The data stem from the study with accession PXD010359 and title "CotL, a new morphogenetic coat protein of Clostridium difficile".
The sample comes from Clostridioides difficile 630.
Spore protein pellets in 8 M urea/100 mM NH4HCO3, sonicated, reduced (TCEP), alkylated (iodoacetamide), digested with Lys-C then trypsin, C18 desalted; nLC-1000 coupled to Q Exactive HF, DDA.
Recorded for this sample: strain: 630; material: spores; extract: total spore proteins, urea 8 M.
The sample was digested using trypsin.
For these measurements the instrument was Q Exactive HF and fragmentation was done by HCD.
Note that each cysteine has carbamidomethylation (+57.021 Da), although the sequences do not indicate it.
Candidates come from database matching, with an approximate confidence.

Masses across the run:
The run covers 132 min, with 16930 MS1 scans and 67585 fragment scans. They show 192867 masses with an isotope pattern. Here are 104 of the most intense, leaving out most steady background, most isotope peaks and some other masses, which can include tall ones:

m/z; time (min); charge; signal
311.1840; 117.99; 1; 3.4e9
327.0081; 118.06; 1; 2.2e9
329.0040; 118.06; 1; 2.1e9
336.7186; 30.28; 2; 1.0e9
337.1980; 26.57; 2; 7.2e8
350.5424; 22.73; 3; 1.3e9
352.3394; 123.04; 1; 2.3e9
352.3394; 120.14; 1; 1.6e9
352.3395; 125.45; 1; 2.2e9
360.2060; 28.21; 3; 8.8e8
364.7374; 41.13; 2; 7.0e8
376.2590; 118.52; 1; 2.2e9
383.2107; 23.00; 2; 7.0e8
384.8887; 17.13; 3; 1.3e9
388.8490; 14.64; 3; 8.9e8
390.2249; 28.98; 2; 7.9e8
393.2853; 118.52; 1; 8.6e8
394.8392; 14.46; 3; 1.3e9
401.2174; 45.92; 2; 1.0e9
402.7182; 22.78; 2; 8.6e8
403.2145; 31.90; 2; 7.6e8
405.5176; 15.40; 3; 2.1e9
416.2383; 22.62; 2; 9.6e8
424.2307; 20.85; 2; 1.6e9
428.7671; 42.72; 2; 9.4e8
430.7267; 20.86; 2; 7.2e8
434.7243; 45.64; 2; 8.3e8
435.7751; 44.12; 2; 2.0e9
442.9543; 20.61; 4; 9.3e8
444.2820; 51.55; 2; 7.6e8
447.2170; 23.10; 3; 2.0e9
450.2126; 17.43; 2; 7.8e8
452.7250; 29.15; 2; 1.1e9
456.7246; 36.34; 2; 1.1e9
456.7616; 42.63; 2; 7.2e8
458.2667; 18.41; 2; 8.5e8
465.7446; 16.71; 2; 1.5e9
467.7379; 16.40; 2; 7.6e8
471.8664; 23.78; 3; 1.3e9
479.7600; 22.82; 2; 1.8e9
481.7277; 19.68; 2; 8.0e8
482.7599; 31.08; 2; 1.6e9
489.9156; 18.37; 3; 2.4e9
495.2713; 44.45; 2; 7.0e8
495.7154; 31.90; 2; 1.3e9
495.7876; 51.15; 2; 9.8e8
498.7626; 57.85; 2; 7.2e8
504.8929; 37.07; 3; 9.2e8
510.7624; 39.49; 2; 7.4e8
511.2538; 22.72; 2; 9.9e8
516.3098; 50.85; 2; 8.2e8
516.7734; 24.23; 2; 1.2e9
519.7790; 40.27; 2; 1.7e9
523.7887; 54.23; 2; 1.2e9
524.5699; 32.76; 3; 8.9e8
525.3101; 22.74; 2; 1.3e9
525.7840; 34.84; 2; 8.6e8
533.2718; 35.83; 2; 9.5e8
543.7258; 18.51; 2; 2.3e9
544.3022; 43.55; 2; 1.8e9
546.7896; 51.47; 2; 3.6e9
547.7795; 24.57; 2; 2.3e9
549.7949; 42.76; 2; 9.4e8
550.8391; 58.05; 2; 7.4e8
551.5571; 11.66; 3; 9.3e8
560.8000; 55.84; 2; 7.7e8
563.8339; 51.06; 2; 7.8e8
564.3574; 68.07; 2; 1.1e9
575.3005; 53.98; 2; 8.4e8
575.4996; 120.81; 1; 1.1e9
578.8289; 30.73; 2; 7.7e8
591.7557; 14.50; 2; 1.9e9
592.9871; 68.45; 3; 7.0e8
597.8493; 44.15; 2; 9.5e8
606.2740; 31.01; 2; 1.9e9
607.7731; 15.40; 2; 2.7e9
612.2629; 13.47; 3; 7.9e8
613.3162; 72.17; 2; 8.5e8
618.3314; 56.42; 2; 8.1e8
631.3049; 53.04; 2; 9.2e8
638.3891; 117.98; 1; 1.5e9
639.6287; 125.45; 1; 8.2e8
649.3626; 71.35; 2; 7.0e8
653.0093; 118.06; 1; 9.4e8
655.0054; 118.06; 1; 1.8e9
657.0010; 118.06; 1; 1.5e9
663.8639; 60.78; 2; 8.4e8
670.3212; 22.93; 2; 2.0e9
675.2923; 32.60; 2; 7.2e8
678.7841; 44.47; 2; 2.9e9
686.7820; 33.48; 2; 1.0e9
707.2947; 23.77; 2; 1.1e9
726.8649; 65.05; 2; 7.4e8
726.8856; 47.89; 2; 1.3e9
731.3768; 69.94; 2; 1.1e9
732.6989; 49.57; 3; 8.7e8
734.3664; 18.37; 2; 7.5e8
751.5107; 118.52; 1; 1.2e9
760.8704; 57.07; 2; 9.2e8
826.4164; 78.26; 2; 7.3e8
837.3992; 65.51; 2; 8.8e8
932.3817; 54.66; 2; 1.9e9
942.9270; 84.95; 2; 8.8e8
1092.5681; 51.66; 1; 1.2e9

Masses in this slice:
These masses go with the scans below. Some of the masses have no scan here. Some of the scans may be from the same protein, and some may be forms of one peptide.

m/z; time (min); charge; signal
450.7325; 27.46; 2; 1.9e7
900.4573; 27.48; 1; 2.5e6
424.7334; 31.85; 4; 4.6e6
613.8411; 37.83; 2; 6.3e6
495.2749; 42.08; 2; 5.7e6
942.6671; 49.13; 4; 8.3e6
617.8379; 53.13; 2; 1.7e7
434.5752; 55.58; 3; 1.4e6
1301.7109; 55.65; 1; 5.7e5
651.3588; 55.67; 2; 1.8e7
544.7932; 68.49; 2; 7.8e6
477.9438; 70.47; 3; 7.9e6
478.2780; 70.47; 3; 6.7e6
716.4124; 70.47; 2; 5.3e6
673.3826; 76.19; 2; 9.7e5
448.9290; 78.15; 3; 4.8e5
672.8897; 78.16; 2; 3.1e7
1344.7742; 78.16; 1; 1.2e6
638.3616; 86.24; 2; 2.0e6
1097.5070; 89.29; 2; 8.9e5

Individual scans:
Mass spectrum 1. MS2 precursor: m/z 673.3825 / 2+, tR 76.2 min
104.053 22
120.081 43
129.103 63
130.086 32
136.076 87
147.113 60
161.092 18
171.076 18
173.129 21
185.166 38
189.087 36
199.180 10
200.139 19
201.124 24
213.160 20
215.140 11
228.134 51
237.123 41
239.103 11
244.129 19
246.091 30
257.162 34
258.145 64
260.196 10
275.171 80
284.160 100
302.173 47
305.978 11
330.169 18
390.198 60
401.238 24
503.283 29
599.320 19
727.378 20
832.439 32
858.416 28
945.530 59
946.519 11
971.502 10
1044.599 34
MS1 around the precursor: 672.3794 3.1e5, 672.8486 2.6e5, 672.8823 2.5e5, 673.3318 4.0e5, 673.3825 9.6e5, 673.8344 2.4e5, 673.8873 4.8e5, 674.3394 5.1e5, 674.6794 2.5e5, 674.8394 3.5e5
Annotation: 284.16 b3-H2O | 275.17 y2 | 258.15 y2-NH3 | 129.10 y1-H2O | 147.11 y1 | 390.20 y3 | 945.53 y8 | 302.17 b3 | 185.17 int. IV-CO | 189.09 b2 | 257.16 y2-H2O | 1044.60 y9 | 832.44 y7 | 130.09 y1-NH3 | 503.28 y4 | 201.12 int. SI | 401.24 b4 | 173.13 int. SI-CO | 213.16 int. IV | 330.17 int. IDT | 161.09 a2 | 171.08 b2-H2O | 215.14 int. TI
Ranked matches:
1) TSIVIDTILN(deam)QK - almost certain

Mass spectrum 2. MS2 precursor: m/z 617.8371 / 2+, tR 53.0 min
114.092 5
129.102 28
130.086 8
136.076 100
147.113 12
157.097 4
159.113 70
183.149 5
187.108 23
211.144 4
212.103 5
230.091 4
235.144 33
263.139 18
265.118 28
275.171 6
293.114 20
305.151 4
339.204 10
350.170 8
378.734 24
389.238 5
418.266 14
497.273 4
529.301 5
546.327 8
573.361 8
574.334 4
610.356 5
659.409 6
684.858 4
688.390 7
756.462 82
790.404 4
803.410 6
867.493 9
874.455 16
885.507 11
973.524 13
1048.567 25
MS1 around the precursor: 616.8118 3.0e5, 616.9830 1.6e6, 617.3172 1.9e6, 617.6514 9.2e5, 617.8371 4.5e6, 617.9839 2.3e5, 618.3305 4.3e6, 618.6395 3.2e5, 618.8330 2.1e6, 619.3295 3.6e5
Annotation: 136.08 Y immonium | 756.46 y7 | 159.11 a2 | 129.10 y1-H2O | 265.12 int. YE-CO | 1048.57 y9 | 378.73 y7++ | 187.11 b2 | 293.11 int. YE | 418.27 y4 | 147.11 y1 | 885.51 y8 | 339.20 int. PLQ | 867.49 y8-H2O | 350.17 b3 | 546.33 y5 | 130.09 y1-NH3 | 659.41 y6 | 529.30 y5-NH3 | 610.36 int. PLQTGI | 183.15 int. PL-CO | 497.27 int. PLQTG | 211.14 int. PL
Ranked matches:
1) SVYEPLQTGIK - almost certain
Looks chimeric with: VYVADDALLEK (2+, m/z 618.33): 263.14 b2 | 389.24 y3 | 573.36 y5 | 688.39 y6 | 803.41 y7 | 874.46 y8 | 973.52 y9

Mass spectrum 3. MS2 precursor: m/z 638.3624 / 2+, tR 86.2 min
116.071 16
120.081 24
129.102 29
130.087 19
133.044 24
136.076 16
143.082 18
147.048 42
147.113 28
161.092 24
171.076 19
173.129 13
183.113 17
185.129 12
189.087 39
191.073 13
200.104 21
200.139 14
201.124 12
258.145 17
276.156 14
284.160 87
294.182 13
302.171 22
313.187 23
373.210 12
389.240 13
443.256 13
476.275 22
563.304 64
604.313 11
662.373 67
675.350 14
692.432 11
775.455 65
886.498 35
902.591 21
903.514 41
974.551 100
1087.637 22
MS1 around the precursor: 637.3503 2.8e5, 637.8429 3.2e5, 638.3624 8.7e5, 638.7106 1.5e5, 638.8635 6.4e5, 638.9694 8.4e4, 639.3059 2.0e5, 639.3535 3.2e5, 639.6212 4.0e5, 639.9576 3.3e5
Annotation: 974.55 y9 | 284.16 b3-H2O | 662.37 y6 | 775.46 y7 | 563.30 y5 | 903.51 y8 | 189.09 b2 | 886.50 y8-NH3 | 129.10 y1-H2O | 147.11 y1 | 161.09 a2 | 313.19 int. IAQ | 302.17 b3 | 1087.64 y10 | 476.28 y4 | 200.10 int. AQ | 171.08 b2-H2O | 130.09 y1-NH3 | 258.15 y2-H2O | 183.11 int. SL-H2O | 276.16 y2 | 443.26 y8-H2O++ | 173.13 int. SL-CO | 389.24 y3 | 373.21 b4 | 185.13 int. IA | 201.12 int. SL
Ranked matches:
1) STIAQLVSSLEK - almost certain

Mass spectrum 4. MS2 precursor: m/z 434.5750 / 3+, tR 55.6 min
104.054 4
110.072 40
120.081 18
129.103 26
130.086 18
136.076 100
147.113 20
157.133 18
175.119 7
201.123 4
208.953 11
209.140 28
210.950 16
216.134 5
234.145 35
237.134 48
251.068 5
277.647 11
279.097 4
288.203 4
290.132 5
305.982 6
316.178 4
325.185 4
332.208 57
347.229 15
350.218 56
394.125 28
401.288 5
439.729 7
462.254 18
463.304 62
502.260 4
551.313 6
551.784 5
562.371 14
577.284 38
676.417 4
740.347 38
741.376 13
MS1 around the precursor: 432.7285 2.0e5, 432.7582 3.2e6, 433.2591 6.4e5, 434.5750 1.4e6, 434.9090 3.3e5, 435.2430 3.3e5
Annotation: 136.08 Y immonium | 463.30 b4 | 332.21 b3-H2O | 350.22 b3 | 237.13 b2 | 110.07 H immonium | 740.35 y6 | 577.28 y5 | 234.15 y2 | 209.14 a2 | 394.13 int. YDD | 129.10 y1-H2O | 147.11 y1 | 462.25 y4 | 130.09 y1-NH3 | 347.23 y3 | 562.37 b5 | 216.13 y2-H2O | 279.10 int. YD | 201.12 int. LS
Ranked matches:
1) HVLIVYDDLSK - almost certain

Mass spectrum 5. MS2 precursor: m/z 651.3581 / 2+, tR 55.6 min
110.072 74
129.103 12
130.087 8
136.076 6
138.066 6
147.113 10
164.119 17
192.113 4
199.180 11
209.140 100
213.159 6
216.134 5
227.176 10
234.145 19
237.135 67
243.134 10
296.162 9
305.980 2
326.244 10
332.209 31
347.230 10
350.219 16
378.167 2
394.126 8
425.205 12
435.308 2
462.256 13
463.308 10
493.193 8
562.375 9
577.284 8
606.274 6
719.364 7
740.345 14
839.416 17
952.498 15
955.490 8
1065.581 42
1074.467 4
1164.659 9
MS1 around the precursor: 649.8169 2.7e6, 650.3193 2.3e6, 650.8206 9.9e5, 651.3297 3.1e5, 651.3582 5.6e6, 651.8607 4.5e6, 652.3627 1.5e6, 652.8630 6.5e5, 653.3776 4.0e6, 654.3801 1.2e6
The same neutral mass as scan 4, in a different charge state and at about the same time. The peaks in common include scan 4's b4, b5, y1, y2, y3, y4, y5 and y6.
Annotation: 209.14 a2 | 110.07 H immonium | 237.14 b2 | 1065.58 y9 | 332.21 b3-H2O | 234.15 y2 | 839.42 y7 | 350.22 b3 | 952.50 y8 | 740.35 y6 | 462.26 y4 | 129.10 y1-H2O | 199.18 int. LI-CO | 147.11 y1 | 463.31 b4 | 227.18 int. LI | 326.24 int. VLI | 347.23 y3 | 1164.66 y10 | 562.38 b5 | 493.19 int. VYDD | 577.28 y5 | 394.13 int. YDD | 130.09 y1-NH3 | 955.49 b8 | 136.08 Y immonium | 213.16 int. VL | 216.13 y2-H2O | 378.17 int. VYD | 435.31 a4
Ranked matches:
1) HVLIVYDDLSK - almost certain

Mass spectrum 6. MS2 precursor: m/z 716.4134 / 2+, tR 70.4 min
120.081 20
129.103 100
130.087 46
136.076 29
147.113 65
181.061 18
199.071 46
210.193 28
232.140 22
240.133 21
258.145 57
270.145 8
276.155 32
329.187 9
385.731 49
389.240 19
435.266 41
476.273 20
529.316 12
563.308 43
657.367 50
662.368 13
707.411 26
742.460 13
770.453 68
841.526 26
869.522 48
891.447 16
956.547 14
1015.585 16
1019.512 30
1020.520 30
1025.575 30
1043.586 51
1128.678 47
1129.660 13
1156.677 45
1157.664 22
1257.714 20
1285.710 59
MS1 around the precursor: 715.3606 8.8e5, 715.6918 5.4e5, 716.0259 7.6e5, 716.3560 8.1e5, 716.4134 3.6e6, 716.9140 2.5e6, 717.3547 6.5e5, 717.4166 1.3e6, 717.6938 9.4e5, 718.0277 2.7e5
Relative to scan 3, this peptide measures about 156.10 Da heavier. The peaks in common include that scan's y1, y2, y3, y4, y5 and y6. Moved by the same mass: scan 3's b4 to 529.32 (b5 here).
Annotation: 129.10 y1-H2O | 770.45 b7 | 147.11 y1 | 1285.71 b12 | 258.15 y2-H2O | 1043.59 b10 | 657.37 b6 | 385.73 b7++ | 869.52 b8 | 1128.68 a11 | 130.09 y1-NH3 | 1156.68 b11 | 563.31 y5 | 435.27 b8++ | 276.16 y2 | 1025.58 b10-H2O | 841.53 a8 | 707.41 precursor-H2O++ | 1257.71 y12-H2O | 476.27 y4 | 389.24 y3 | 1015.59 a10 | 956.55 b9 | 742.46 a7 | 662.37 y6 | 529.32 b5 | 329.19 b6++
Ranked matches:
1) RSTIAQLVSSLEK - almost certain

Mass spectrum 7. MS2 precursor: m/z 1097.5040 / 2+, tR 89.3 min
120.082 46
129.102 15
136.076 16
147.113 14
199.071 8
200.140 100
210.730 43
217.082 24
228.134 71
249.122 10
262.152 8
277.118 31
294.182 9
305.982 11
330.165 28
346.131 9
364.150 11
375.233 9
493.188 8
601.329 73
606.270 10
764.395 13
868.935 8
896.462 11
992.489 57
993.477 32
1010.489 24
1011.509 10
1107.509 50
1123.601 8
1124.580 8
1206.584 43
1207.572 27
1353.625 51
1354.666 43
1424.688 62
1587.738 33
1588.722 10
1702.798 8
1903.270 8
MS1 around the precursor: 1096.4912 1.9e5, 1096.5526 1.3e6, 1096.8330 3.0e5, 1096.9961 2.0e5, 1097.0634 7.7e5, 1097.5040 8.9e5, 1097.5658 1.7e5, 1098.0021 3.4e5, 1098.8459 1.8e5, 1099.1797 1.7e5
Annotation: 601.33 y5 | 1424.69 y12 | 992.49 y8 | 1353.63 y11 | 1107.51 y9 | 120.08 F immonium | 1206.58 y10 | 1587.74 y13 | 277.12 b2 | 330.17 int. SEL | 217.08 int. ES | 136.08 Y immonium | 764.40 y6 | 364.15 b3 | 249.12 a2 | 606.27 b5 | 375.23 y3 | 262.15 y2 | 199.07 int. ES-H2O | 493.19 b4
Ranked matches:
1) FESELYAFVDNNYPEISR via the M+1 peak - highly likely

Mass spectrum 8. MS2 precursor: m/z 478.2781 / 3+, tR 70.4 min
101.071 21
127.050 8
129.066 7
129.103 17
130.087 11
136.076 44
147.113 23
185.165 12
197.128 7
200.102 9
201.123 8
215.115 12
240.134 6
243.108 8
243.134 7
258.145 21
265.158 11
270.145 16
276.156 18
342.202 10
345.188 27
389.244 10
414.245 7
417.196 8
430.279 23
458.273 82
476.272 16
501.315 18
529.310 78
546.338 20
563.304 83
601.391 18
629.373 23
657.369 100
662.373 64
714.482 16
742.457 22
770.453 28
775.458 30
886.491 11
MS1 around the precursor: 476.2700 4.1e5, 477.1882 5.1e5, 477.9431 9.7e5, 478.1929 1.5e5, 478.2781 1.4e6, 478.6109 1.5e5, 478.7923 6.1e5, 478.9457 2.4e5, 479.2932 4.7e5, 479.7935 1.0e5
Annotation: 657.37 b6 | 563.30 y5 | 458.27 b4 | 529.31 b5 | 662.37 y6 | 775.46 y7 | 770.45 b7 | 345.19 b3 | 430.28 a4 | 629.37 a6 | 147.11 y1 | 742.46 a7 | 258.15 y2-H2O | 101.07 Q immonium | 501.32 a5 | 276.16 y2 | 129.10 y1-H2O | 476.27 y4 | 265.16 b5++ | 886.49 y8-NH3 | 130.09 y1-NH3 | 389.24 y3 | 200.10 int. AQ | 201.12 int. SL | 417.20 int. SSLE | 243.13 int. LE
Ranked matches:
1) RSTIAQLVSSLEK via the M+1 peak - almost certain

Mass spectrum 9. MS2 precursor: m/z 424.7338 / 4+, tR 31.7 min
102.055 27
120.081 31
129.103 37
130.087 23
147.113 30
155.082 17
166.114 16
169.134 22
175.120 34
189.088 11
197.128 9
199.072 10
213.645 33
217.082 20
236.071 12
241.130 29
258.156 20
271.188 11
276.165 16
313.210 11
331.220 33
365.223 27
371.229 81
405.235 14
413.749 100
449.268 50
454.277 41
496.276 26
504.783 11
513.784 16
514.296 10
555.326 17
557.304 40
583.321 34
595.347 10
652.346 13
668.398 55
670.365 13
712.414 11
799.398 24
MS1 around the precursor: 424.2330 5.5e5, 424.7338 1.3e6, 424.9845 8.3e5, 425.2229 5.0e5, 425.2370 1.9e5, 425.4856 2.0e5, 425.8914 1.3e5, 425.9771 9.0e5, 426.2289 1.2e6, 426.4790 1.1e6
Annotation: 413.75 y7++ | 449.27 y8++ | 454.28 b4 | 557.30 y10++ | 583.32 b5 | 175.12 y1 | 331.22 y2 | 241.13 b2-NH3 | 102.06 E immonium | 365.22 y6++ | 496.28 int. PGIID | 799.40 b7 | 169.13 int. PV-CO | 258.16 b2 | 217.08 int. ES | 155.08 int. PG | 555.33 a5 | 166.11 y2++ | 276.17 y7+++ | 513.78 y9++ | 405.24 y7-NH3++ | 652.35 b6-H2O | 189.09 int. ES-CO | 504.78 y9-H2O++ | 313.21 y2-H2O | 712.41 y6-NH3 | 199.07 int. ES-H2O | 197.13 int. PV
Ranked matches:
1) TRPVESEAPGIIDRR - almost certain

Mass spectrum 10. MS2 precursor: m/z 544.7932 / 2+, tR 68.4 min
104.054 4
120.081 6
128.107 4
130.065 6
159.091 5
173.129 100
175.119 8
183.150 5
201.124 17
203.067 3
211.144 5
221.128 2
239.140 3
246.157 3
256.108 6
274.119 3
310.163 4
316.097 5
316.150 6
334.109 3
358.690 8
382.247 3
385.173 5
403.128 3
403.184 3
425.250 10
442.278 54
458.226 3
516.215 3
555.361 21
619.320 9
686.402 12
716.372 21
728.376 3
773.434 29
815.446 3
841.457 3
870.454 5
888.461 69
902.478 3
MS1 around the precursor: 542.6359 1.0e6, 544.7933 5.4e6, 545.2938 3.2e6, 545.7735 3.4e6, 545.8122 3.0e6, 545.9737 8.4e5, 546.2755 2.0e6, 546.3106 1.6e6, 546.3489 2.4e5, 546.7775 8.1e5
Annotation: 173.13 a2 | 888.46 y8 | 442.28 y4 | 773.43 y7 | 555.36 y5 | 201.12 b2 | 686.40 y6 | 425.25 y4-NH3 | 175.12 y1 | 316.15 b3 | 385.17 b4-H2O | 316.10 int. DSM-H2O | 211.14 int. IP | 183.15 int. IP-CO | 870.45 y8-H2O | 104.05 M immonium | 203.07 int. DS | 403.18 b4 | 516.22 b5-H2O | 334.11 int. DSM
Ranked matches:
1) SIDSMIPIGR - almost certain
Looks chimeric with: WSVPPFEAR (2+, m/z 544.78): 246.16 y2 | 274.12 b2 | 619.32 y5 | 716.37 y6 | 815.45 y7 | 902.48 y8

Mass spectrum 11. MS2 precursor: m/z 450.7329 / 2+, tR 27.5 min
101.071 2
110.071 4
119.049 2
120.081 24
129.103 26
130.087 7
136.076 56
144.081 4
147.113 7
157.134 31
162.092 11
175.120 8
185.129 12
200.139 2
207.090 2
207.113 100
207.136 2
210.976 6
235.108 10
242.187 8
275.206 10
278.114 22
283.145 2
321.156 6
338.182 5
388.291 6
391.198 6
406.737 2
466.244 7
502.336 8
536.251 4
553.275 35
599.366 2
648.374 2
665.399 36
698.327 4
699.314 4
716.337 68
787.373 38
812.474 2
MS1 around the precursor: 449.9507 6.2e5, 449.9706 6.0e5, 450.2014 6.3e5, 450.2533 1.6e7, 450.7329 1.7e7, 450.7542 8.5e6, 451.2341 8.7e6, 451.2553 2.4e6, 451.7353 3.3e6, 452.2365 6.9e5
Annotation: 716.34 y5 | 136.08 Y immonium | 787.37 y6 | 553.28 y4 | 157.13 a2 | 185.13 b2 | 175.12 y1 | 466.24 y3 | 321.16 y2-NH3 | 338.18 y2 | 698.33 y5-H2O | 699.31 y5-NH3 | 536.25 y4-NH3 | 101.07 Q immonium
Ranked matches:
1) LAYSQYR - almost certain
Looks chimeric with: SFYNLKK (2+, m/z 450.25): 147.11 y1 | 235.11 b2 | 275.21 y2 | 388.29 y3 | 502.34 y4 | 665.40 y5 | 812.47 y6

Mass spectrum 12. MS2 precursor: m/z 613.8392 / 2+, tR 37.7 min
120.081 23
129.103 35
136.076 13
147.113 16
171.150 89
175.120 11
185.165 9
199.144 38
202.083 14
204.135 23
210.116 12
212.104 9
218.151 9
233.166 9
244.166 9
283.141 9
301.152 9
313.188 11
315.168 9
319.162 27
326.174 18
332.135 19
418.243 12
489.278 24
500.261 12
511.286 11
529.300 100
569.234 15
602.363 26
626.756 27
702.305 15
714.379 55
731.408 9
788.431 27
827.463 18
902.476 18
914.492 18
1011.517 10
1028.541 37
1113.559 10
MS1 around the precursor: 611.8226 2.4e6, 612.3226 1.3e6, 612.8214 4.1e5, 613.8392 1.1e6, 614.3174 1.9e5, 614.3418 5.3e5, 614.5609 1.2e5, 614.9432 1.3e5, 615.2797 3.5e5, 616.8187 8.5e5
Annotation: 529.30 y5 | 171.15 a2 | 714.38 y7 | 199.14 b2 | 1028.54 y10 | 129.10 y1-H2O | 319.16 y3 | 204.14 y2 | 827.46 y8 | 914.49 y9 | 326.17 int. PID | 147.11 y1 | 202.08 int. NS | 511.29 y5-H2O | 313.19 b3 | 1011.52 y10-NH3 | 301.15 y3-H2O | 283.14 int. GQP | 315.17 int. NSL
Ranked matches:
1) VVNSLGQPIDGK - almost certain

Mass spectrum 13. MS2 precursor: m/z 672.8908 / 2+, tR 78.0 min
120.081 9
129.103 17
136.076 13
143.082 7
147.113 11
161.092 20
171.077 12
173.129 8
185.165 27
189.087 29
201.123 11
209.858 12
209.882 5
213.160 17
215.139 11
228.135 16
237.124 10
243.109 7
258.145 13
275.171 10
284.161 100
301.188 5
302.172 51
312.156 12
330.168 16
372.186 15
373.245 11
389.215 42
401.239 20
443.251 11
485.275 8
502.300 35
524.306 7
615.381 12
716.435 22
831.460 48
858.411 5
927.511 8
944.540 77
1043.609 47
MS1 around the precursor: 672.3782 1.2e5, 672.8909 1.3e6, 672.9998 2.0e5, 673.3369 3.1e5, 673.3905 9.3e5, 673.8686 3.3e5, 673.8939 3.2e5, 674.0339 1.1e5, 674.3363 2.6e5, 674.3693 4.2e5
Against scan 1, the neutral mass is about 0.98 Da lighter. Shared peaks include that scan's b2, b3, b4, y1 and y2. Moved by the same mass: that scan's y3 to 389.22, y4 to 502.30, y7 to 831.46, y8 to 944.54, y9 to 1043.61.
Annotation: 284.16 b3-H2O | 944.54 y8 | 302.17 b3 | 831.46 y7 | 1043.61 y9 | 389.22 y3 | 502.30 y4 | 189.09 b2 | 185.17 int. IV-CO | 716.44 y6 | 401.24 b4 | 161.09 a2 | 129.10 y1-H2O | 213.16 int. IV | 228.14 int. LN | 330.17 int. IDT | 372.19 y3-NH3 | 258.15 y2-NH3 | 615.38 y5 | 312.16 int. IDT-H2O | 171.08 b2-H2O | 443.25 int. IDTI | 147.11 y1 | 201.12 int. SI | 373.25 a4 | 215.14 int. TI | 275.17 y2 | 927.51 y8-NH3 | 173.13 int. SI-CO | 485.28 y4-NH3 | 243.11 int. NQ
Ranked matches:
1) TSIVIDTILNQK - almost certain

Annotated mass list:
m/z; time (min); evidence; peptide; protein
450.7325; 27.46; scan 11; LAYSQYR; atpA
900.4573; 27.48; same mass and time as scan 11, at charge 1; LAYSQYR; atpA
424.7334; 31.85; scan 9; TRPVESEAPGIIDRR; atpA
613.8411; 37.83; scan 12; VVNSLGQPIDGK; atpA
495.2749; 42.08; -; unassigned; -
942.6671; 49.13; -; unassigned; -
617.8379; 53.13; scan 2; SVYEPLQTGIK; atpA
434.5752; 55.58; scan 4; HVLIVYDDLSK; atpA
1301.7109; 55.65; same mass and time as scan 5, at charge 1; HVLIVYDDLSK; atpA
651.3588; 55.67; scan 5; HVLIVYDDLSK; atpA
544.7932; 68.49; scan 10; SIDSMIPIGR; atpA
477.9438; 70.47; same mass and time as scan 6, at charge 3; RSTIAQLVSSLEK; atpA
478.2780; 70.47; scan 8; RSTIAQLVSSLEK via the M+1 peak; atpA
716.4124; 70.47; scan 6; RSTIAQLVSSLEK; atpA
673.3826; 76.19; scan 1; TSIVIDTILN(deam)QK; atpA
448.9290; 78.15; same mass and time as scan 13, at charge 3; TSIVIDTILNQK; atpA
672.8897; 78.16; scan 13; TSIVIDTILNQK; atpA
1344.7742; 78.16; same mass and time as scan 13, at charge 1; TSIVIDTILNQK; atpA
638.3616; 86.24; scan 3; STIAQLVSSLEK; atpA
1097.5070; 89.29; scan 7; FESELYAFVDNNYPEISR via the M+1 peak; atpA

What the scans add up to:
- Scans 1, 2, 3, 4, 5, 6, 7, 8, 9, 10, 11, 12 and 13: 10 peptides of ATP synthase subunit alpha (atpA, Q180W8). These scans cover residues 107-118, 126-161, 176-187, 202-214, 255-265, 384-390 and 456-473 of its 500 residues.